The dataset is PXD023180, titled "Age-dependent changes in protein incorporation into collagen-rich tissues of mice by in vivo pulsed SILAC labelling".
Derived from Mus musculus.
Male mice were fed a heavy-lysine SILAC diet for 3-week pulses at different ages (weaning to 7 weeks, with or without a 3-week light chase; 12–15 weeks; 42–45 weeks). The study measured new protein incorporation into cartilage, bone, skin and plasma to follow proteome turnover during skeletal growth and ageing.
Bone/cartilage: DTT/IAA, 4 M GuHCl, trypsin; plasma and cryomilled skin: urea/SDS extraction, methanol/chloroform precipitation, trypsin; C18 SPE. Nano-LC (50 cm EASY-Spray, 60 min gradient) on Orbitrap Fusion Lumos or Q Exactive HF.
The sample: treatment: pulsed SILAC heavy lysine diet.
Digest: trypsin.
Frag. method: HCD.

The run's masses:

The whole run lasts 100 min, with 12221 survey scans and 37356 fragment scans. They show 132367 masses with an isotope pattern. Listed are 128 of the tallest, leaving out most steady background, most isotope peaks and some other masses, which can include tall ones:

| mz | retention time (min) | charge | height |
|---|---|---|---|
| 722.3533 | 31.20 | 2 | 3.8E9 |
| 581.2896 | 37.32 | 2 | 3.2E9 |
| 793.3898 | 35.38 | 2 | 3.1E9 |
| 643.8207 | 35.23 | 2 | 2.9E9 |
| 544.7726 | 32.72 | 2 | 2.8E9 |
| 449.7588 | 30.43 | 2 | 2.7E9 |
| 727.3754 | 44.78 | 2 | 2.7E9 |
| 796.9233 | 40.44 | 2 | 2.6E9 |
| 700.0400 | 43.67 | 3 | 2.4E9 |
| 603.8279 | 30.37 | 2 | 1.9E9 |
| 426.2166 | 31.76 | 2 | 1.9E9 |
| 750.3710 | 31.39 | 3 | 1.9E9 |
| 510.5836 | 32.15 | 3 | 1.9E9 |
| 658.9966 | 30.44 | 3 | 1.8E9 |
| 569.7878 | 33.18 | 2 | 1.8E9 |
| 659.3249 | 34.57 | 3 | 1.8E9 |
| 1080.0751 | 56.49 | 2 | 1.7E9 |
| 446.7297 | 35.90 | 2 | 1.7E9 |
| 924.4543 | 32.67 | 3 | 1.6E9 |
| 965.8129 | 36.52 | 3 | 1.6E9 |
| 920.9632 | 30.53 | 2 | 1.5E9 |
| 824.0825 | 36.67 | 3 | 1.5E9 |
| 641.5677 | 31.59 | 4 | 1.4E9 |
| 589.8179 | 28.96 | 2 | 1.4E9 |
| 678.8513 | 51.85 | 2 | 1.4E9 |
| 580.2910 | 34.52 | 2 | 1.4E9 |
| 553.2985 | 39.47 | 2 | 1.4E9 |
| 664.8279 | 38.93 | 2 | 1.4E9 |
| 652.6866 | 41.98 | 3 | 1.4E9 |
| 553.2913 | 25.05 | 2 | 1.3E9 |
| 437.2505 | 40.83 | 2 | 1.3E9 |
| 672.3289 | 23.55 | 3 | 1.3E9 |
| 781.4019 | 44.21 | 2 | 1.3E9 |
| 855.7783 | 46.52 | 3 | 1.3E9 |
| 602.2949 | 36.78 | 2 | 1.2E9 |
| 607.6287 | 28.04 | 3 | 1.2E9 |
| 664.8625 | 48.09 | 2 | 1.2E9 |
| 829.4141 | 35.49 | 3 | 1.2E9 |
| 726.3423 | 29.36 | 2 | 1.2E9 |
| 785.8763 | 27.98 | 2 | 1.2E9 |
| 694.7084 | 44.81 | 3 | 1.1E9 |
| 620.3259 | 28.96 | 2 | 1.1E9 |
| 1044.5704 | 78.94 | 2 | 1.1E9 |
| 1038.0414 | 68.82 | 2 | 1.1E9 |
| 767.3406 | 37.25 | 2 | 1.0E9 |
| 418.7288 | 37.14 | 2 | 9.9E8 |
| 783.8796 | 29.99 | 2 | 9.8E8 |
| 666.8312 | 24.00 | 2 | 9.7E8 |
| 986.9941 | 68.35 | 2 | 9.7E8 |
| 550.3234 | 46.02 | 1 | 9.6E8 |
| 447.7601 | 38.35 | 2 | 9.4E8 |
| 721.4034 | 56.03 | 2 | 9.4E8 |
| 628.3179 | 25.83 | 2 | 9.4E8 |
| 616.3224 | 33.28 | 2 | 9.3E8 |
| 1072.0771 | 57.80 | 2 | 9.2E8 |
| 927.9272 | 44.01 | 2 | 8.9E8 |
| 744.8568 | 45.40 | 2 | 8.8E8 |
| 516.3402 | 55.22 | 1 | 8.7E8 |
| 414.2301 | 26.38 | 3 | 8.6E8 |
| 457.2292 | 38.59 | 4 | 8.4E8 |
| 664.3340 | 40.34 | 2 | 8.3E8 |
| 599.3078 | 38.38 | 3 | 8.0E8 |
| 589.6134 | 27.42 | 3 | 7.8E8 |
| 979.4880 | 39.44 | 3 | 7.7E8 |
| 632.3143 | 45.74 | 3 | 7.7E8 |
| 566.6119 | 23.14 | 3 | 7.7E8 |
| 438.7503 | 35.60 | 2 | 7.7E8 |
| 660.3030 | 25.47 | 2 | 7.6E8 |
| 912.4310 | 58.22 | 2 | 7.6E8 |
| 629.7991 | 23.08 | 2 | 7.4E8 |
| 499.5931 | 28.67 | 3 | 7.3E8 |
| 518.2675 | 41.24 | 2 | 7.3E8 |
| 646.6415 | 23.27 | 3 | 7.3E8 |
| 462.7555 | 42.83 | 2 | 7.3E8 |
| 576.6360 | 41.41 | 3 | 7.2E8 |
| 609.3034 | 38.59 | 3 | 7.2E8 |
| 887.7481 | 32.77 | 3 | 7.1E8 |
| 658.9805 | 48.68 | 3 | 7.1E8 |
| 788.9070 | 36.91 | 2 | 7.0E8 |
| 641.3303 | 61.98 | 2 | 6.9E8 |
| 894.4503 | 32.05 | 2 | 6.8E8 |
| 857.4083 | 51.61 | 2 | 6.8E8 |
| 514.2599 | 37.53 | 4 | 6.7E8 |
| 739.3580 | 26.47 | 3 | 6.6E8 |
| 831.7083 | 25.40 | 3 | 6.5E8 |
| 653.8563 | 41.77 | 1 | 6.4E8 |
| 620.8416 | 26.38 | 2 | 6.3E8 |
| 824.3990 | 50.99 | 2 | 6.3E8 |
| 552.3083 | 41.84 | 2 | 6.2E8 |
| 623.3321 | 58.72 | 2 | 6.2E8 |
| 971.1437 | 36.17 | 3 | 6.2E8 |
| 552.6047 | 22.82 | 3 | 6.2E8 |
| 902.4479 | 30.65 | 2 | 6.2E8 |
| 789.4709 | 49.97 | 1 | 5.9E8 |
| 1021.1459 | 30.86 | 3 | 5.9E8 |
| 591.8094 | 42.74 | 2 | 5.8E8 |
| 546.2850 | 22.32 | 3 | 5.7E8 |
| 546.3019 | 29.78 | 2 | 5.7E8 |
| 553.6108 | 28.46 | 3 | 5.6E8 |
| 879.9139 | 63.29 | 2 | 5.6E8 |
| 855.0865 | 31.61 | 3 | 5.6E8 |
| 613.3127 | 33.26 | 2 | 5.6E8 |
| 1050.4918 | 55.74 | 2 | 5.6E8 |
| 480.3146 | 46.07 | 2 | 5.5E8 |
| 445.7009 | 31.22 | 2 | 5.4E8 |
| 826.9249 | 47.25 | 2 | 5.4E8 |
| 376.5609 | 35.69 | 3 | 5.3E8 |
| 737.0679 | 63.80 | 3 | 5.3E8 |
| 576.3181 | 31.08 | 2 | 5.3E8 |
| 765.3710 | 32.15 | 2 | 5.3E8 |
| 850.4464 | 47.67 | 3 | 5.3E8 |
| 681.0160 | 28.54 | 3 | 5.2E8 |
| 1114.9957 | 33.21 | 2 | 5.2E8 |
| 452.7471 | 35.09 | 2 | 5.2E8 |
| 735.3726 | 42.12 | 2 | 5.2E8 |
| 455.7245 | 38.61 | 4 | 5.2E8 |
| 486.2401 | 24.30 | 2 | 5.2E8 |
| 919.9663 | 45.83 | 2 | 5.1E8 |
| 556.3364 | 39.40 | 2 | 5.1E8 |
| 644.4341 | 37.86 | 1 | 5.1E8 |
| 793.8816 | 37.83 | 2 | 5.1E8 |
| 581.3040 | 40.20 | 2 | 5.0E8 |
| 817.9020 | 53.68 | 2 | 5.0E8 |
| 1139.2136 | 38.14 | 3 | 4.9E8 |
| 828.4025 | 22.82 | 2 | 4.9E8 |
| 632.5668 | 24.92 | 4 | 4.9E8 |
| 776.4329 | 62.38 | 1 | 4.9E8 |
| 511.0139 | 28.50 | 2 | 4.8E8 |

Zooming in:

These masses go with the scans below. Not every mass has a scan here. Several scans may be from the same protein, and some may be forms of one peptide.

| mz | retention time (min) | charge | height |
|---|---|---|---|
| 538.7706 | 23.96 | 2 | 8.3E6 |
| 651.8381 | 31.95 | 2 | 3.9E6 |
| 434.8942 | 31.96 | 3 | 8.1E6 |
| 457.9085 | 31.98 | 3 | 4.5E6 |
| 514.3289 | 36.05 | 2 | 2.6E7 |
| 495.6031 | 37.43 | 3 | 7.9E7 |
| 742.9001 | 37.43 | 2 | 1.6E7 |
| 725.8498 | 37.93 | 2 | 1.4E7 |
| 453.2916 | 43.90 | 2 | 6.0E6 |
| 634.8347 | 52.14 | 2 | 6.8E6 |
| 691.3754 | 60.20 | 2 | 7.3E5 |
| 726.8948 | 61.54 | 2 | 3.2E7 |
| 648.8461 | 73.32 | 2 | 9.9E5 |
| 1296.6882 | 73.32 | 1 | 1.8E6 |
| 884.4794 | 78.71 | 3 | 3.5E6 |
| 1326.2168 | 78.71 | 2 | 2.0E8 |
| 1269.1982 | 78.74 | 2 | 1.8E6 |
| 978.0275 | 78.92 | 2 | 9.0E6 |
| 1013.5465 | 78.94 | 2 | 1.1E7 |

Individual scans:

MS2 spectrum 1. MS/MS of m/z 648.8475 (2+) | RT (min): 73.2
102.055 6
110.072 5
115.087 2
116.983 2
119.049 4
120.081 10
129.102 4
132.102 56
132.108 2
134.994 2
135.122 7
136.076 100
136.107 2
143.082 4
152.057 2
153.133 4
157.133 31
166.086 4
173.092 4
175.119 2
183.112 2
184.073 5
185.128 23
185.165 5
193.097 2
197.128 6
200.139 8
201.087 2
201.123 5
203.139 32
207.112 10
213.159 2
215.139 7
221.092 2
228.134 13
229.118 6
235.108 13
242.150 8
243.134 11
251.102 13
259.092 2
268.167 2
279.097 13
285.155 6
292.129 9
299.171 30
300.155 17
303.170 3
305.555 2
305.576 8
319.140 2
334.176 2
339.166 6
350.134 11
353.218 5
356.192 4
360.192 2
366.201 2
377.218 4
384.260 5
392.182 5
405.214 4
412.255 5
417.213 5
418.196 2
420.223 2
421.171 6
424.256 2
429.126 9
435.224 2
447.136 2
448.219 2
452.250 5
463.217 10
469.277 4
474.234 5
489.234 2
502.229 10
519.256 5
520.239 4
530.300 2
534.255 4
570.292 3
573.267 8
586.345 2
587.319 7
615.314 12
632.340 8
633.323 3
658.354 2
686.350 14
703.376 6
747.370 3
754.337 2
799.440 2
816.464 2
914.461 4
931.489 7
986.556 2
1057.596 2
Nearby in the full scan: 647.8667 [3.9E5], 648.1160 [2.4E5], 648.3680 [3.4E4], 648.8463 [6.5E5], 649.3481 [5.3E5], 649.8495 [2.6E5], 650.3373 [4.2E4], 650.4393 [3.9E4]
Putative peptide: ALNLGYALDYAL (99%)
Labelled peaks:
y1 132.102
Imm-Y 136.076
a2 157.133
b2 185.128
int GY-CO 193.097
int LN-CO 200.139
int LD-CO 201.123
y2 203.139
int YA-CO 207.112
int GY 221.092
int LN 228.134
int LD 229.118
int YA 235.108
int DY-CO 251.102
int DY 279.097
int NLG 285.155
int GYA 292.129
b3 299.171
int ALD 300.155
int LGY 334.176
int DYA 350.134
y3 366.201
a4 384.260
int LDY 392.182
int LGYA 405.214
b4 412.255
int NLGY 448.219
b5-NH3 452.250
y4-H2O 463.217
b5 469.277
b6-NH3 615.314
b6 632.340
b7-NH3 686.350
b7 703.376
b8-NH3 799.440
b8 816.464
b9-NH3 914.461
b9 931.489

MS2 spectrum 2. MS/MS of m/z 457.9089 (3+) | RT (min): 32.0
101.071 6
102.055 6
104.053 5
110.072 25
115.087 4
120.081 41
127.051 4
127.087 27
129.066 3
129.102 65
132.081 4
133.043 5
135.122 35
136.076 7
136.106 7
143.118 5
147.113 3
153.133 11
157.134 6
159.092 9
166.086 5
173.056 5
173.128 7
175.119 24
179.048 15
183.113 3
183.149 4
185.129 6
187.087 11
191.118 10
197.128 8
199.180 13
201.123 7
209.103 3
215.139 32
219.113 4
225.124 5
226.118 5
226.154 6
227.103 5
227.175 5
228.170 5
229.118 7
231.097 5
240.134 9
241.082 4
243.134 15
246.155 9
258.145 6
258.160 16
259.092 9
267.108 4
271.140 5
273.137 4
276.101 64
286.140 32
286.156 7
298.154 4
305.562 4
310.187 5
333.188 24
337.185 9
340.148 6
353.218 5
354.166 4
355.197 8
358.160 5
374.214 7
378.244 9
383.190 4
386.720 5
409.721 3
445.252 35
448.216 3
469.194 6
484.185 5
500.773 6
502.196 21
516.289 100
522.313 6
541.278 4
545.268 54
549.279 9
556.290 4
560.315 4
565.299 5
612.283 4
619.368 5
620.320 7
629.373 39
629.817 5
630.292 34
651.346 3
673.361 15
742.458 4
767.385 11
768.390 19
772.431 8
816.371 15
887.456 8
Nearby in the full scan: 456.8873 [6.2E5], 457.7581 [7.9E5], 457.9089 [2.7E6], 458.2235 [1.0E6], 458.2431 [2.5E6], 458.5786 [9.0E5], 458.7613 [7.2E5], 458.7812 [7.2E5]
Putative peptide: IEELDVKPDGTR (99%)
Labelled peaks:
Imm-E 102.055
y1 175.119
a2 215.139
b2-H2O 225.124
b2 243.134
y5²⁺ 273.137
y3 333.188
y6²⁺ 337.185
int ELD-H2O 340.148
b3-H2O 354.166
int ELD 358.160
y7²⁺ 386.720
y4 448.216
y9²⁺ 500.773
y5 545.268
y10-H2O²⁺ 556.290
y10²⁺ 565.299
y11²⁺ 629.817
y6 673.361
y7 772.431
y8 887.456

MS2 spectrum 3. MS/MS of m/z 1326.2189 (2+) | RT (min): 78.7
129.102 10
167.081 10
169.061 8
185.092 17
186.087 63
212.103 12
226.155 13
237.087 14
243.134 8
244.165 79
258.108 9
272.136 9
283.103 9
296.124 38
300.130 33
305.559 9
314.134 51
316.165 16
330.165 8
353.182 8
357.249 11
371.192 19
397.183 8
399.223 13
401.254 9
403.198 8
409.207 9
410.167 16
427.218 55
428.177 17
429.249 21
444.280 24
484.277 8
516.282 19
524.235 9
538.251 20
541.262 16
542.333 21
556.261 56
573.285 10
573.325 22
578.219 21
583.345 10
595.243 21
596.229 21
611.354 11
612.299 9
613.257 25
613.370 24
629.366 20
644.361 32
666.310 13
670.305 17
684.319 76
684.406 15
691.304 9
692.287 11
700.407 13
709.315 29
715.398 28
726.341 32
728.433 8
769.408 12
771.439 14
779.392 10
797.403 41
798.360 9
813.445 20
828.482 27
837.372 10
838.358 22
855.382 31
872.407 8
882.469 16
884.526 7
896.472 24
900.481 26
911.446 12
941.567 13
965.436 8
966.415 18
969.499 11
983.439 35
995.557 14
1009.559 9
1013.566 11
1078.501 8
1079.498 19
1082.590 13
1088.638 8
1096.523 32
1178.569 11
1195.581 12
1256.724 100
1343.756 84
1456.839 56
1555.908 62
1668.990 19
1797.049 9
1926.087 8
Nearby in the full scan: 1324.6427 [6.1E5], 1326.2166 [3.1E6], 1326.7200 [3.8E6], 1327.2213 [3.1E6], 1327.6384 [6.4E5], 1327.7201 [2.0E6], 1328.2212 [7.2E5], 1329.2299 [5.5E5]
Putative peptide: NANPSELEQIVLSPAFILAAESLPK (99%)
Labelled peaks:
y1-H2O 129.102
int PS-H2O 167.081
b2-NH3 169.061
int PS 185.092
b2 186.087
int NP 212.103
y2-H2O 226.155
int EL 243.134
y2 244.165
int EQ 258.108
a3 272.136
b3-NH3 283.103
int PSE-H2O 296.124
b3 300.130
int PSE 314.134
int PAF 316.165
int SEL 330.165
int LEQ-H2O 353.182
y3 357.249
int LEQ 371.192
b4 397.183
int SPAF 403.198
int PSEL 427.218
int NPSE 428.177
int PAFI 429.249
y4 444.280
int LEQI 484.277
int PAFIL 542.333
int PSELE 556.261
y5 573.325
b6-H2O 595.243
b6-NH3 596.229
b6 613.257
int PAFILA 613.370
y6 644.361
int PSELEQ 684.319
b7-NH3 709.315
y7 715.398
b7 726.341
y8 828.482
b8-H2O 837.372
b8-NH3 838.358
b8 855.382
y9 941.567
b9-H2O 965.436
b9-NH3 966.415
b9 983.439
b10-NH3 1079.498
y10 1088.638
b10 1096.523
b11-NH3 1178.569
y12 1256.724
y13 1343.756
y14 1456.839
y15 1555.908
y16 1668.990
y17 1797.049
y18 1926.087

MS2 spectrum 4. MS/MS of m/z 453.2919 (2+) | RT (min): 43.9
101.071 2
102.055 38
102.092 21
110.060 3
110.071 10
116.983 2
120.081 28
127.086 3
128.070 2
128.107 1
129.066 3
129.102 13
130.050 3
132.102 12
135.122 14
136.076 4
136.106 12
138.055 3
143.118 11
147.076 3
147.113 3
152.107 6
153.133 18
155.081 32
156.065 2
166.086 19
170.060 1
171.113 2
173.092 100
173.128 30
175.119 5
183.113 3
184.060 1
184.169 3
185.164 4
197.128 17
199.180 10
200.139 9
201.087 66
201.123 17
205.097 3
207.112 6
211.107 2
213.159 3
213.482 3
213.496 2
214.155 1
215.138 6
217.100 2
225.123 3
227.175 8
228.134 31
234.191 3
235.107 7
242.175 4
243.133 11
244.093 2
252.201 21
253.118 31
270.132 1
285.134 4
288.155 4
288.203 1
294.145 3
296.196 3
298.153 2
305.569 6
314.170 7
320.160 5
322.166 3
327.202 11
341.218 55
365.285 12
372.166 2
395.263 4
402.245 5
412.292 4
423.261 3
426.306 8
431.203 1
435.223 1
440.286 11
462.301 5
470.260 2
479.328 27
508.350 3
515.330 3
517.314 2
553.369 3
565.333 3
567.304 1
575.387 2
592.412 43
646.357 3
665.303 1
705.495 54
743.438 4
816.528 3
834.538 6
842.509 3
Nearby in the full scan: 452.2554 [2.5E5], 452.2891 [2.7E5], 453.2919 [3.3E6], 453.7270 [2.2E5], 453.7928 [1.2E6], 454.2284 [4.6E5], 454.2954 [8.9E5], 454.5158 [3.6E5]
Putative peptide: AEILNLVK[Label:13C(6)] (99%)
Labelled peaks:
Imm-E 102.055
y1-H2O 135.122
y1-NH3 136.106
y1 153.133
a2 173.092
b2 201.087
y2-H2O 234.191
y2 252.201
b3 314.170
int NLV 327.202
int ILN 341.218
y3 365.285
int LNLV 440.286
y4-NH3 462.301
int EILN 470.260
y4 479.328
y5-NH3 575.387
y5 592.412
y6 705.495
y7-H2O 816.528
y7 834.538

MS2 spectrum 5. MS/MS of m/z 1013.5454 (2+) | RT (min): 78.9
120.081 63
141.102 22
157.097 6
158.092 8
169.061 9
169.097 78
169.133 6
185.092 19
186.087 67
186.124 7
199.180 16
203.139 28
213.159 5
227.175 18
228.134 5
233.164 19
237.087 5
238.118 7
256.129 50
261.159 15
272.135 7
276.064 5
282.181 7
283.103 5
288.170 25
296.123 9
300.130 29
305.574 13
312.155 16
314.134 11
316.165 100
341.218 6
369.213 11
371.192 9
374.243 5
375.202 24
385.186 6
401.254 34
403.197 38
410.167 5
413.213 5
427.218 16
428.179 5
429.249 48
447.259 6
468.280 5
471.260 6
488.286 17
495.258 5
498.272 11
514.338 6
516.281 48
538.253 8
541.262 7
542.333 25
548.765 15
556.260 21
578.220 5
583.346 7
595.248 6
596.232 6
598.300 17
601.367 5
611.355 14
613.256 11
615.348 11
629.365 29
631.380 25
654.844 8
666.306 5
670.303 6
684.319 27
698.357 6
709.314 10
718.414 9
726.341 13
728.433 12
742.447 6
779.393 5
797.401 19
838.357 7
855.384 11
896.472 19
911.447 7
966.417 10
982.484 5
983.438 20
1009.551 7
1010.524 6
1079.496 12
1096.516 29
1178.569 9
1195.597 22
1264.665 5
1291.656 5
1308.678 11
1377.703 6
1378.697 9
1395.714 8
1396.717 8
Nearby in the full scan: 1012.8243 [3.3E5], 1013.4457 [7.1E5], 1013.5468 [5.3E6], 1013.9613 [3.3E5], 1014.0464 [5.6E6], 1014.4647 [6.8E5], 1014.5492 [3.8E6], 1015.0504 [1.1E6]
Compared with scan 3, the neutral mass is about 625.35 Da lighter. The peaks in common include that scan's b2, b3, b6, b7, b8, b9 and b10. Shifted by that mass: scan 3's y8 to 203.139 (y2 here), y12 to 631.380 (y6 here), y13 to 718.414 (y7 here).
Putative peptide: NANPSELEQIVLSPAFILA (99%)
Labelled peaks:
Imm-F 120.081
a2 158.092
b2-NH3 169.061
b2 186.087
y2 203.139
int SPA-H2O 238.118
int SPA 256.129
a3 272.135
b3-NH3 283.103
int PSE-H2O 296.123
b3 300.130
int PSE 314.134
int PAF 316.165
int QIV 341.218
int LSPA 369.213
int LEQ 371.192
int FIL 374.243
int SPAF 403.197
int PSEL 427.218
int NPSE 428.179
int PAFI 429.249
int PAFIL 542.333
int PSELE 556.260
b6-H2O 595.248
b6-NH3 596.232
b6 613.256
y6 631.380
int PSELEQ 684.319
b7-NH3 709.314
y7 718.414
b7 726.341
b8-NH3 838.357
b8 855.384
b9-NH3 966.417
b9 983.438
b10-NH3 1079.496
b10 1096.516
b11-NH3 1178.569
b11 1195.597
b12-NH3 1291.656
b12 1308.678
b13-H2O 1377.703
b13-H2O iso1 1378.697
b13 1395.714
b13 iso1 1396.717

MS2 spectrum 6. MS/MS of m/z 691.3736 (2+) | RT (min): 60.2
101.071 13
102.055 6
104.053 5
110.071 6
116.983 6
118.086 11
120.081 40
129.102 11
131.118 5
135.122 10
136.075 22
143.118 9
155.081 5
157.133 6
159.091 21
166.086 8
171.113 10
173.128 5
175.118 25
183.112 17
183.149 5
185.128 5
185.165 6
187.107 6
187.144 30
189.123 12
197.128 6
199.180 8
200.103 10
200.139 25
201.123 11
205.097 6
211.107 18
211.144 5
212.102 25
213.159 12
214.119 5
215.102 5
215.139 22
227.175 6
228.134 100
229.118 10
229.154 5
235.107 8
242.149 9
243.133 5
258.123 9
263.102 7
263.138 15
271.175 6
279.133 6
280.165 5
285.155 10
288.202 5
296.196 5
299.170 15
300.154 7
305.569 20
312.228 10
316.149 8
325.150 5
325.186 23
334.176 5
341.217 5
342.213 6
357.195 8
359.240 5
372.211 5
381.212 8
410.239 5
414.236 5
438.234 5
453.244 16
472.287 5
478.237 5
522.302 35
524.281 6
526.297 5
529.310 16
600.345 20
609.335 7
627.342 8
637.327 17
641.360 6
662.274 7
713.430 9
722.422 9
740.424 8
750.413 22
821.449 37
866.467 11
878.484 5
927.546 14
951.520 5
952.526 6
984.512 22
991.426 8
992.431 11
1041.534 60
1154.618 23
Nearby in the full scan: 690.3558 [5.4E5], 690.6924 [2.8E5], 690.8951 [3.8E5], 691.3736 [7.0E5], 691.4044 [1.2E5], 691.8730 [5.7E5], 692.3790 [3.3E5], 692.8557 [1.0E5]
Putative peptide: LNLGYALDYALR (90%)
Labelled peaks:
Imm-Y 136.075
y1 175.118
a2 200.139
b2-NH3 211.107
b2 228.134
y2-NH3 271.175
int NLG 285.155
y2 288.202
int ALD 300.154
int LGY 334.176
b3 341.217
y3-NH3 342.213
y3 359.240
b4-NH3 381.212
y4 522.302
y5 637.327
y6 750.413
y7 821.449
y8 984.512
y9 1041.534
y10 1154.618

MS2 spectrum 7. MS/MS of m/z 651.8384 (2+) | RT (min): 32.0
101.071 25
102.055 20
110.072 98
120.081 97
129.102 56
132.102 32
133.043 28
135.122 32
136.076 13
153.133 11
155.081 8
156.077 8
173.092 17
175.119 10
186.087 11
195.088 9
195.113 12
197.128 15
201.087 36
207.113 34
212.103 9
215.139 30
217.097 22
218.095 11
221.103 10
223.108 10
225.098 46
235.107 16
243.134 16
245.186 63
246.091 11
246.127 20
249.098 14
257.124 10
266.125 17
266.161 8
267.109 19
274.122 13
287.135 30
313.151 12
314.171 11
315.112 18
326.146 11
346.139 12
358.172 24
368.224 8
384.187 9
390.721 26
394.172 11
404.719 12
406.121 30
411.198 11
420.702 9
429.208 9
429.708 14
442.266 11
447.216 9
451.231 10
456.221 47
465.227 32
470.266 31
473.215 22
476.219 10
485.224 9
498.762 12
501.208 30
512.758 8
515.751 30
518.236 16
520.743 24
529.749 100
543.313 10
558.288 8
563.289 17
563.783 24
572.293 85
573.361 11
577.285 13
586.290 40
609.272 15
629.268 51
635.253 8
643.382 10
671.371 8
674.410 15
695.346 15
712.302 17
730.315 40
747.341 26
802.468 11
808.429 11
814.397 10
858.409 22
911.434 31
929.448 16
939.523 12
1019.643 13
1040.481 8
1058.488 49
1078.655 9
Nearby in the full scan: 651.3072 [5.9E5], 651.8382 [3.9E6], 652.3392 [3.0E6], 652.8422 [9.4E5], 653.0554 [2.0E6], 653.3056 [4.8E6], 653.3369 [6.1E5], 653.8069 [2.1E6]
Putative peptide: FSEHQTKAEIL (99%)
Labelled peaks:
Imm-Q 101.071
Imm-E 102.055
Imm-H 110.072
Imm-F 120.081
y1 132.102
int AE-CO 173.092
int AE 201.087
a2 207.113
int EI-CO 215.139
b2-H2O 217.097
b2 235.107
int EI 243.134
y2 245.186
int EH-H2O 249.098
int HQ 266.125
int EH 267.109
int AEI 314.171
b3-H2O 346.139
b7-H2O²⁺ 420.702
b7²⁺ 429.708
int KAEI 442.266
b8-H2O²⁺ 456.221
b8²⁺ 465.227
y8²⁺ 470.266
a4 473.215
b4 501.208
b9-H2O²⁺ 520.743
b9²⁺ 529.749
y5 573.361
b10-H2O²⁺ 577.285
b10²⁺ 586.290
b5 629.268
y6 674.410
b6-H2O 712.302
b6 730.315
y7 802.468
b7 858.409
b8-H2O 911.434
b8 929.448
y8 939.523
b9-H2O 1040.481
b9 1058.488

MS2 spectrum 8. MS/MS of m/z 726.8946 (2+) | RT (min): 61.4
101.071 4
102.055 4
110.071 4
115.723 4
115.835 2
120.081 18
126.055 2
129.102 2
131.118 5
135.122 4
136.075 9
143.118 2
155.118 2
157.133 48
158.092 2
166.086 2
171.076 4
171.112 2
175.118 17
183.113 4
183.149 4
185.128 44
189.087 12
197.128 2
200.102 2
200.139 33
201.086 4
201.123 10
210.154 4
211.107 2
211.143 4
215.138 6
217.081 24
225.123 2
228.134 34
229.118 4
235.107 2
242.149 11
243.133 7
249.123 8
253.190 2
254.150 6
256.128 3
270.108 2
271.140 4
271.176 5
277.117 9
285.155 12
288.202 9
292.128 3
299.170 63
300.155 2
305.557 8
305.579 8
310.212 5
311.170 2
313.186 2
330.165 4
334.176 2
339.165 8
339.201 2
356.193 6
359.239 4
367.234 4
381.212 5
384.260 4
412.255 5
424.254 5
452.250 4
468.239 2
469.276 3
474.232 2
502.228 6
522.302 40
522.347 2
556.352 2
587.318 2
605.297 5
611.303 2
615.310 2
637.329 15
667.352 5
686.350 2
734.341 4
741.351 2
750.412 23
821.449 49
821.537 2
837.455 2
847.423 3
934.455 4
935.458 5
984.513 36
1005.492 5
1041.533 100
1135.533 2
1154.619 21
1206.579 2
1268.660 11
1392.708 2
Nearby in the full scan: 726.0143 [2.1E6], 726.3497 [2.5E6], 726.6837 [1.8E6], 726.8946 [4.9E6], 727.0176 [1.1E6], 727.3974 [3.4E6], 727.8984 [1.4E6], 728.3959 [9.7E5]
Relative to scan 6, the neutral mass is about 71.04 Da heavier. Shared peaks include scan 6's y3, y4, y5, y6, y7, y8, y9 and y10. Shifted by that mass: that scan's b2 to 299.170 (b3 here), b3 to 412.255 (b4 here).
Putative peptide: ALNLGYALDYALR (99%)
Labelled peaks:
Imm-Y 136.075
int LG-CO 143.118
a2 157.133
y1-NH3 158.092
int LG 171.112
y1 175.118
b2 185.128
int LN-CO 200.139
int LD-CO 201.123
int LN 228.134
int LD 229.118
int YA 235.107
a3 271.176
int NLG 285.155
y2 288.202
int GYA 292.128
b3 299.170
int ALD 300.155
int LGY 334.176
y3 359.239
a4 384.260
b4 412.255
b5-NH3 452.250
b5 469.276
y4 522.302
b6-NH3 615.310
y5 637.329
b7-NH3 686.350
y6 750.412
y7 821.449
y8 984.513
y9 1041.533
y10 1154.619
y11 1268.660

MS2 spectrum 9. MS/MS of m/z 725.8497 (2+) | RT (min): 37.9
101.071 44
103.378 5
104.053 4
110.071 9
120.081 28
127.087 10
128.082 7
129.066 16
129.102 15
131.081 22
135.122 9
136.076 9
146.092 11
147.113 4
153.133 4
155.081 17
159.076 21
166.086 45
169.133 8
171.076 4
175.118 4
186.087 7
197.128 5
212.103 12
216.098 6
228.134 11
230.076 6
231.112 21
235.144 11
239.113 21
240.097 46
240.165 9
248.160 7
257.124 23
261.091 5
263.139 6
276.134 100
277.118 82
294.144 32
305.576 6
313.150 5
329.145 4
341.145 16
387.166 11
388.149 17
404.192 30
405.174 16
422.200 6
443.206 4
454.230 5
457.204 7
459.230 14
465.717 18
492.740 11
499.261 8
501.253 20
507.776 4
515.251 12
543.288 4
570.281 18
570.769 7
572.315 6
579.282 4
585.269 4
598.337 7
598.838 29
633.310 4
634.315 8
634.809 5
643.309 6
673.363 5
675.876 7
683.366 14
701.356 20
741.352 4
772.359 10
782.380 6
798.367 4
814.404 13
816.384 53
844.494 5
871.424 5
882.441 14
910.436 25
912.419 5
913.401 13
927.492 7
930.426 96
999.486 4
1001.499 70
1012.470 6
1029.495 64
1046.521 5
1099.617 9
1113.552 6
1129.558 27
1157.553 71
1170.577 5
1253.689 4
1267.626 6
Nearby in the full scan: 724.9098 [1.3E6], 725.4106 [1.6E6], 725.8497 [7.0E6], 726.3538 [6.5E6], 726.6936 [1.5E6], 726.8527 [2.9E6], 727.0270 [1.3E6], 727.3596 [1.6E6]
Putative peptide: SAGSRIEDNVQQF (99%)
Labelled peaks:
Imm-Q 101.071
Imm-F 120.081
int AG 129.066
a2 131.081
b2 159.076
y1 166.086
b3 216.098
int VQ 228.134
int DN 230.076
int QQ 257.124
y2-H2O 276.134
y2-NH3 277.118
y2 294.144
int DNV 329.145
y3-H2O 404.192
y3-NH3 405.174
y3 422.200
b9-NH3²⁺ 457.204
b5 459.230
b9²⁺ 465.717
b10²⁺ 515.251
b11-NH3²⁺ 570.769
b6 572.315
b11²⁺ 579.282
b12²⁺ 643.309
a7 673.363
b7 701.356
b8-H2O 798.367
b8 816.384
b9-H2O 912.419
b9-NH3 913.401
b9 930.426
a10 1001.499
b10-NH3 1012.470
b10 1029.495
a11 1129.558
b11 1157.553

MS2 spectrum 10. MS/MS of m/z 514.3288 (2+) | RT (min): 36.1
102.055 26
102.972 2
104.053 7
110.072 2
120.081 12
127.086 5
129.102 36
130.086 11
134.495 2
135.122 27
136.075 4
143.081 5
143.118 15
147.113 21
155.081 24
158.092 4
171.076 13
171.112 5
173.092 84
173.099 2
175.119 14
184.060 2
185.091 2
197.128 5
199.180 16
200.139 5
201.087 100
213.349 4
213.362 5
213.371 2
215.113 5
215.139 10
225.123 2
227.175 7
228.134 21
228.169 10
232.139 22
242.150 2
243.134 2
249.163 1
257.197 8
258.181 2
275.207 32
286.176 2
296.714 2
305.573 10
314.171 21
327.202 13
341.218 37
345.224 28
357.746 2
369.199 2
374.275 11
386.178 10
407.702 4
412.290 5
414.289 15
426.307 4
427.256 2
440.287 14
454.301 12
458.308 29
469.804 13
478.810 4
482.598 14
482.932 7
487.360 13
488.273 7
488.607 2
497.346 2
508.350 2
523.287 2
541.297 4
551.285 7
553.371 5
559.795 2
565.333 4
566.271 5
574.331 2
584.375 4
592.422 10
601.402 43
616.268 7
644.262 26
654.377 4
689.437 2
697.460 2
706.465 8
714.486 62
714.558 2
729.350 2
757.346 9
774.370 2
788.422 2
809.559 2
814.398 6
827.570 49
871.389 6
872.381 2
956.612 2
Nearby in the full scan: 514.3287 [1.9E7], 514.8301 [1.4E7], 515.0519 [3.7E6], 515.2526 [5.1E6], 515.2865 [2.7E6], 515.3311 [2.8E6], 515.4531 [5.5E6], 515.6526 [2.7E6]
Compared with scan 4, this peptide measures about 122.07 Da heavier. Recurring here: scan 4's b2 and b3. Shifted by that mass: that scan's y1 to 275.207 (y2 here), y2 to 374.275 (y3 here), y3 to 487.360 (y4 here), y4 to 601.402 (y5 here), y5 to 714.486 (y6 here).
Putative peptide: AEILNLVKK (99%)
Labelled peaks:
Imm-E 102.055
y1-H2O 129.102
y1-NH3 130.086
y1 147.113
a2 173.092
int IL-CO 199.180
int LN-CO 200.139
b2 201.087
int EI-CO 215.139
int EI-H2O 225.123
int IL 227.175
int LN 228.134
int VK 228.169
int EI 243.134
y2-H2O 257.197
y2-NH3 258.181
y2 275.207
a3 286.176
b3 314.171
int NLV 327.202
int ILN 341.218
y6²⁺ 357.746
y3 374.275
y7²⁺ 414.289
b4 427.256
int LNLV 440.287
int ILNL 454.301
y8-H2O²⁺ 469.804
y8²⁺ 478.810
y4 487.360
b5-H2O 523.287
b5 541.297
y5-NH3 584.375
y5 601.402
b6 654.377
y6-NH3 697.460
y6 714.486
y7 827.570
y8 956.612

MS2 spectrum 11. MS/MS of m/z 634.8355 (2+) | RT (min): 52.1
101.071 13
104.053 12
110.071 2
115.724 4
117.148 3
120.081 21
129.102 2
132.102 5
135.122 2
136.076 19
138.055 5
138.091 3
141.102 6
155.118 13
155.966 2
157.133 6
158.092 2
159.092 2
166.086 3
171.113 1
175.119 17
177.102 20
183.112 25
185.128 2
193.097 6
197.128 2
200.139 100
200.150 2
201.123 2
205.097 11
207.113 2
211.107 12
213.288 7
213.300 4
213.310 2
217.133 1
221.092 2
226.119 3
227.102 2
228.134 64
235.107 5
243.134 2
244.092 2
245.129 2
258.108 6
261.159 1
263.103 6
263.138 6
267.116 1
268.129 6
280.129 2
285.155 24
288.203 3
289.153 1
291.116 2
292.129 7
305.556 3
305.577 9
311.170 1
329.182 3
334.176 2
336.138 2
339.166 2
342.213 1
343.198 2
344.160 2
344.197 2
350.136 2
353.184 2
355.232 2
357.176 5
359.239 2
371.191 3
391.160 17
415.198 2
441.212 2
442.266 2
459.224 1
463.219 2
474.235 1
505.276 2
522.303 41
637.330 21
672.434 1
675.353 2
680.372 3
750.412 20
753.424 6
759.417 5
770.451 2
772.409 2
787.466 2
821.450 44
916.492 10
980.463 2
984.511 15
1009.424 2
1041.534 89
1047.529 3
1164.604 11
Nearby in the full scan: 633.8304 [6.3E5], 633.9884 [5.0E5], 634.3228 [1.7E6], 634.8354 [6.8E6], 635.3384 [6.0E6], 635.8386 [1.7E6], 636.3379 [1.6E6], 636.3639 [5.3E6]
Against scan 6, the neutral mass is about 113.08 Da lighter. Shared peaks include that scan's y2, y3, y4, y5, y6, y7, y8 and y9. Moved by the same mass: scan 6's b3 to 228.134 (b2 here).
Putative peptide: NLGYALDYALR (99%)
Labelled peaks:
Imm-Y 136.076
int AL-CO 157.133
y1-NH3 158.092
int LG 171.113
y1 175.119
int AL 185.128
int GY-CO 193.097
a2 200.139
int YA-CO 207.113
b2-NH3 211.107
int GY 221.092
b2 228.134
int YA 235.107
b3-NH3 268.129
b3 285.155
y2 288.203
int GYA 292.129
int LGY 334.176
y3-NH3 342.213
int DYA 350.136
y3 359.239
int YALD 463.219
y4-NH3 505.276
y4 522.303
y5 637.330
y6 750.412
y7 821.450
y8 984.511
y9 1041.534

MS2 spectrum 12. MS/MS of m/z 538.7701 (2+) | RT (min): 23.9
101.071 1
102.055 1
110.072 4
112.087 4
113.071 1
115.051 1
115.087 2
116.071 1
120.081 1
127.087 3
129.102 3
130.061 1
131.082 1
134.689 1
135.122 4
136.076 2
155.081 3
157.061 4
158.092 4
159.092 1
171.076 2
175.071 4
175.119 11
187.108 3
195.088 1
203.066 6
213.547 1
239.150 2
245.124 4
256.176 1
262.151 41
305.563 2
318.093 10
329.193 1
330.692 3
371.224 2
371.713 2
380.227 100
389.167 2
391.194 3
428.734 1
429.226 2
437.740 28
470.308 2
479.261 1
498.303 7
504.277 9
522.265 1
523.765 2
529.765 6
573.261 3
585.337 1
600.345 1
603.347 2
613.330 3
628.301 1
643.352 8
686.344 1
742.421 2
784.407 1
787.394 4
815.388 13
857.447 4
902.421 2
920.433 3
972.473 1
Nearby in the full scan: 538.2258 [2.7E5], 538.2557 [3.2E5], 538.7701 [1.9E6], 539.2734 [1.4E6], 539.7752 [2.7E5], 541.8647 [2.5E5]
Putative peptide: SDDVRLESR (99%)
Labelled peaks:
Imm-E 102.055
Imm-R-NH3 112.087
y1-NH3 158.092
a2 175.071
y1 175.119
b2 203.066
y2-NH3 245.124
int VR 256.176
y2 262.151
b3 318.093
y5²⁺ 330.692
y6-H2O²⁺ 371.224
y6-NH3²⁺ 371.713
y6²⁺ 380.227
y3 391.194
y7-H2O²⁺ 428.734
y7-NH3²⁺ 429.226
y7²⁺ 437.740
int VRLE 498.303
y4 504.277
parent-H2O²⁺ 529.765
b5 573.261
y5-NH3 643.352
b6 686.344
y6-NH3 742.421
a7 787.394
b7 815.388
y7-NH3 857.447
b8 902.421
y8-NH3 972.473

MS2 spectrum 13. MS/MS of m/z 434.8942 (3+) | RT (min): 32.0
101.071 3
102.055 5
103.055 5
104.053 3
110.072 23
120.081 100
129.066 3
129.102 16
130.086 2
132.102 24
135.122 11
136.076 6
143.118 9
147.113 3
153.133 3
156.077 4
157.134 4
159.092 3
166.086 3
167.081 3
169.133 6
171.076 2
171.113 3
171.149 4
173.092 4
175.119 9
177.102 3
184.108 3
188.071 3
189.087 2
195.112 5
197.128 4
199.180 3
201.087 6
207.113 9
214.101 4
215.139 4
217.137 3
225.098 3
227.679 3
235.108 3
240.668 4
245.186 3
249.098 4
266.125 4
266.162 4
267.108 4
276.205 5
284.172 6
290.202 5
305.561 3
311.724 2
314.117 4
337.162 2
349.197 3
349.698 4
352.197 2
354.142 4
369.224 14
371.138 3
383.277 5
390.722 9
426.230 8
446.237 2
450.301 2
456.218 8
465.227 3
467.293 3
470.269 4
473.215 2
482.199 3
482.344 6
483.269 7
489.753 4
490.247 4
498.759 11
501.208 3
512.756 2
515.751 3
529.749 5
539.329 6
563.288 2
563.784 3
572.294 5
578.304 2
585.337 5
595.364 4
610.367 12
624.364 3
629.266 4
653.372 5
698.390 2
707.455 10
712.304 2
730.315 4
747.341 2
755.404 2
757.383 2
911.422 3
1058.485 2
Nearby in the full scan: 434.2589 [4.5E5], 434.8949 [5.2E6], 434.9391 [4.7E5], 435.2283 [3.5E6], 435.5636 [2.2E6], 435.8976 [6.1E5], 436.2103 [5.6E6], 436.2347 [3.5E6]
Same neutral mass as scan 7, at another charge and at about the same time. Recurring here: scan 7's b5, b6, b8²⁺, b9, b9²⁺, y1, y2 and y8²⁺.
Putative peptide: FSEHQTKAEIL (98%)
Labelled peaks:
Imm-Q 101.071
Imm-E 102.055
Imm-H 110.072
Imm-F 120.081
y1 132.102
a2 207.113
b2 235.108
y2 245.186
int SEH 354.142
b8-H2O²⁺ 456.218
b8²⁺ 465.227
y8²⁺ 470.269
a4 473.215
int SEHQ 482.199
b4 501.208
b9²⁺ 529.749
y10²⁺ 578.304
b5 629.266
b6-H2O 712.304
b6 730.315
b9 1058.485

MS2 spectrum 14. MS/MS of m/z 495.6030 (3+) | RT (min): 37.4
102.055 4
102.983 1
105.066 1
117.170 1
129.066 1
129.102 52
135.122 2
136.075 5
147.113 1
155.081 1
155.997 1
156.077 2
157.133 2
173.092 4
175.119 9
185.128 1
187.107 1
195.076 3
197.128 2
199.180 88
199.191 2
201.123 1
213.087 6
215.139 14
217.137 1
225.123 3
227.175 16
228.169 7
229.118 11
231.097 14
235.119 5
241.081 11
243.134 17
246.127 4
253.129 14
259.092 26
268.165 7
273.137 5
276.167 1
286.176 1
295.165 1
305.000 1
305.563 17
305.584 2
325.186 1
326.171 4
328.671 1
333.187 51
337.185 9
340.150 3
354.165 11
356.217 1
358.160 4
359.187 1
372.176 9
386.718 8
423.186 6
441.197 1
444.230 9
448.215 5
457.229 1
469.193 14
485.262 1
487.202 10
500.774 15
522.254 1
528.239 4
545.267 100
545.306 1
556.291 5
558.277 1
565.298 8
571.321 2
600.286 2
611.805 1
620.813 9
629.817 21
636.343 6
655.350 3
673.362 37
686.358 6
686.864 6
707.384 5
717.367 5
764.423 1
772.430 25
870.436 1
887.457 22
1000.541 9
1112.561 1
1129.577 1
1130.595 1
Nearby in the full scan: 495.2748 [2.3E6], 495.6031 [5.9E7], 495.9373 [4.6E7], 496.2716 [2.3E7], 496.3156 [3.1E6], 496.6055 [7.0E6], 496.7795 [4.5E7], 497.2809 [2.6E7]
Relative to scan 2, this peptide measures about 113.08 Da heavier. Recurring here: scan 2's y6, y6²⁺, y7, y7²⁺, y8, y9²⁺, y10²⁺ and y11²⁺. Shifted by that mass: that scan's b2 to 356.217 (b3 here).
Putative peptide: IIEELDVKPDGTR (99%)
Labelled peaks:
Imm-E 102.055
y1 175.119
a2 199.180
int LD-CO 201.123
int PD 213.087
int IE-CO 215.139
int IE-H2O 225.123
b2 227.175
int VK 228.169
int LD 229.118
int EE-CO 231.097
int EE-H2O 241.081
int IE 243.134
int EE 259.092
y5²⁺ 273.137
y2 276.167
y6-NH3²⁺ 328.671
y3 333.187
y6²⁺ 337.185
int ELD-H2O 340.150
int IEE-H2O 354.165
b3 356.217
int ELD 358.160
int IEE 372.176
y7²⁺ 386.718
y8²⁺ 444.230
y4 448.215
int ELDV 457.229
b4 485.262
int EELD 487.202
y9²⁺ 500.774
y5-NH3 528.239
y5 545.267
y10-H2O²⁺ 556.291
y10²⁺ 565.298
y11-H2O²⁺ 620.813
y11²⁺ 629.817
y6-H2O 655.350
y6 673.362
y12²⁺ 686.358
y12²⁺ iso1 686.864
y7 772.430
y8-NH3 870.436
y8 887.457
y9 1000.541
y10-NH3 1112.561
y10 1129.577

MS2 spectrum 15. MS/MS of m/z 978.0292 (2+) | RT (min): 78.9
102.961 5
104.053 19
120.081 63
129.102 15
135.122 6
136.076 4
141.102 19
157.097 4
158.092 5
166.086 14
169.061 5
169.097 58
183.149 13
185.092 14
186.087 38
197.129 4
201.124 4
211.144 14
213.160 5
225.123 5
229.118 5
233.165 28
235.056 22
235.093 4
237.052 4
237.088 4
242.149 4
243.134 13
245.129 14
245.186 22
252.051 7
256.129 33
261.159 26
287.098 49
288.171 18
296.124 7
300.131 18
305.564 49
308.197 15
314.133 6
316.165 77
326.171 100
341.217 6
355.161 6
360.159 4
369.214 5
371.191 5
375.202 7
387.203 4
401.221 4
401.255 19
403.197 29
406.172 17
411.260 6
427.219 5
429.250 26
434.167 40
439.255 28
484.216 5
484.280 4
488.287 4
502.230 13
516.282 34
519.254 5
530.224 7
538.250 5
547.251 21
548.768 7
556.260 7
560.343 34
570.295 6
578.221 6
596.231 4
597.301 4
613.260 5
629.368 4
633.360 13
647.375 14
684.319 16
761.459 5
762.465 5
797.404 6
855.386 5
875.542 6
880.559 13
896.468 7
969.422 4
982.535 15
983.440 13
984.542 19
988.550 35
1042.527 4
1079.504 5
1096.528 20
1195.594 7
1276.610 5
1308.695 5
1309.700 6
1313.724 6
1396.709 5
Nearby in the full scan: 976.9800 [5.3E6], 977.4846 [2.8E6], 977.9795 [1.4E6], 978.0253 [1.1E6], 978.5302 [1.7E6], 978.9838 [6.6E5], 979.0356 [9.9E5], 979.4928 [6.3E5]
Against scan 5, this peptide measures about 71.03 Da lighter. The two peak together, so the shorter may have broken off the longer in the ion source. The peaks in common include that scan's b2, b3, b6, b8, b9, b10, b11 and b12. Moved by the same mass: scan 5's y6 to 560.343 (y5 here), y7 to 647.375 (y6 here).
Putative peptide: NANPSELEQIVLSPAFIL (99%)
Labelled peaks:
Imm-F 120.081
a2 158.092
b2-NH3 169.061
b2 186.087
y2 245.186
b3 300.131
b5 484.216
y5 560.343
b6-NH3 596.231
b6 613.260
y6-H2O 629.368
y6 647.375
b8 855.386
b9 983.440
b10-NH3 1079.504
b10 1096.528
b11 1195.594
b12 1308.695
b12 iso1 1309.700

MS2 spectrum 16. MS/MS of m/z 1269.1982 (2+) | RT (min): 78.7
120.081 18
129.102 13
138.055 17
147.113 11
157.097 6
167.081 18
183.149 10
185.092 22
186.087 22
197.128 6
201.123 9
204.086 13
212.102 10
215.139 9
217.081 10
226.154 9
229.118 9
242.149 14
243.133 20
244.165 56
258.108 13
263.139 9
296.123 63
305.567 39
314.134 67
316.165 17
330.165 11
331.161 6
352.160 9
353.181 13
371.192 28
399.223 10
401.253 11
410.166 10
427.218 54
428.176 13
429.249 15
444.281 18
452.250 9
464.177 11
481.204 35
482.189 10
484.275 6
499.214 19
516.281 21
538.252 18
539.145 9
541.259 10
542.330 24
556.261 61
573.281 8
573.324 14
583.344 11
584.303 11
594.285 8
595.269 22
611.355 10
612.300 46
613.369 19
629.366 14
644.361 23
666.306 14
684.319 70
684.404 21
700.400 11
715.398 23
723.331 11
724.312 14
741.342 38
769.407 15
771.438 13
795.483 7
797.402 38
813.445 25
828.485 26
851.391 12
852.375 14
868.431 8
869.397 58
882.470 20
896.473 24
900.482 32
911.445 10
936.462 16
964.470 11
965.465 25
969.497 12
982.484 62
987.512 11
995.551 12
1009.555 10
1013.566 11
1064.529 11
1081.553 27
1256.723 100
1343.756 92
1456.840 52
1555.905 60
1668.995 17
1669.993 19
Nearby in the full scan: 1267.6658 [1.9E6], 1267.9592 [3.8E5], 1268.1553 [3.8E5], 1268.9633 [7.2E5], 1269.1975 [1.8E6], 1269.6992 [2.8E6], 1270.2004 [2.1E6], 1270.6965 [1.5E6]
Relative to scan 3, this peptide measures about 114.04 Da lighter. Shared peaks include that scan's y6, y7, y8, y12, y13, y14, y15 and y16. Shifted by that mass: scan 3's b3 to 186.087 (b2 here), b6 to 499.214 (b5 here), b7 to 612.300 (b6 here), b8 to 741.342 (b7 here), b9 to 869.397 (b8 here).
Putative peptide: ANPSELEQIVLSPAFILAAESLPK (99%)
Labelled peaks:
Imm-F 120.081
y1-H2O 129.102
y1 147.113
int PS-CO 157.097
int PS-H2O 167.081
int PS 185.092
b2 186.087
int LS 201.123
int NP 212.102
int EL-CO 215.139
int SE 217.081
y2-H2O 226.154
int QI 242.149
int EL 243.133
y2 244.165
int EQ 258.108
int PSE-H2O 296.123
int PSE 314.134
int PAF 316.165
int SEL 330.165
b4-H2O 352.160
int LEQ-H2O 353.181
int LEQ 371.192
int PSEL 427.218
int NPSE 428.176
int PAFI 429.249
y4 444.281
b5-H2O 481.204
b5-NH3 482.189
int LEQI 484.275
b5 499.214
int PAFIL 542.330
int PSELE 556.261
y5 573.324
a6 584.303
b6-H2O 594.285
b6-NH3 595.269
b6 612.300
int PAFILA 613.369
y6 644.361
int PSELEQ 684.319
y7 715.398
b7-H2O 723.331
b7-NH3 724.312
b7 741.342
y8 828.485
b8-H2O 851.391
b8-NH3 852.375
b8 869.397
b9-H2O 964.470
b9-NH3 965.465
b9 982.484
b10-NH3 1064.529
b10 1081.553
y12 1256.723
y13 1343.756
y14 1456.840
y15 1555.905
y16 1668.995
y16 iso1 1669.993

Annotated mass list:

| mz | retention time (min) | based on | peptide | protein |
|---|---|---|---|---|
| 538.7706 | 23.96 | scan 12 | SDDVRLESR | Col6a3 |
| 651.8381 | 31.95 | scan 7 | FSEHQTKAEIL | Col6a3 |
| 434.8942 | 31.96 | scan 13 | FSEHQTKAEIL | Col6a3 |
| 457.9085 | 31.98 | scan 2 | IEELDVKPDGTR | Col6a3 |
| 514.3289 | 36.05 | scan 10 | AEILNLVKK | Col6a3 |
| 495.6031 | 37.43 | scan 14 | IIEELDVKPDGTR | Col6a3 |
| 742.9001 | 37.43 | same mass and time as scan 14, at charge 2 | IIEELDVKPDGTR | Col6a3 |
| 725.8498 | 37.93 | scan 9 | SAGSRIEDNVQQF | Col6a3 |
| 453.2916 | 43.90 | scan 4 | AEILNLVK[Label:13C(6)] | Col6a3 |
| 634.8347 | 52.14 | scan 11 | NLGYALDYALR | Col6a3 |
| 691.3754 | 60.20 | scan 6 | LNLGYALDYALR | Col6a3 |
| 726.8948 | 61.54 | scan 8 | ALNLGYALDYALR | Col6a3 |
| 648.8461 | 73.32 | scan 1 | ALNLGYALDYAL | Col6a3 |
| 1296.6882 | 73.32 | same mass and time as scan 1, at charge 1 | ALNLGYALDYAL | Col6a3 |
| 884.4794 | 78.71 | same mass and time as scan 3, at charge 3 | NANPSELEQIVLSPAFILAAESLPK | Col6a3 |
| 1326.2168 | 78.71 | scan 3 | NANPSELEQIVLSPAFILAAESLPK | Col6a3 |
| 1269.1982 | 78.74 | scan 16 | ANPSELEQIVLSPAFILAAESLPK | Col6a3 |
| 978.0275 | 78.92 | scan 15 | NANPSELEQIVLSPAFIL | Col6a3 |
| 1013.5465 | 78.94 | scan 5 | NANPSELEQIVLSPAFILA | Col6a3 |

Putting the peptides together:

- Scans 1, 2, 3, 4, 5, 6, 7, 8, 9, 10, 11, 12, 13, 14, 15 and 16: 15 peptides of Collagen alpha-3(VI) chain (Col6a3, E9PWQ3). These scans cover residues 861-873, 880-904, 912-924, 930-942 and 976-1000 of its 3284 residues.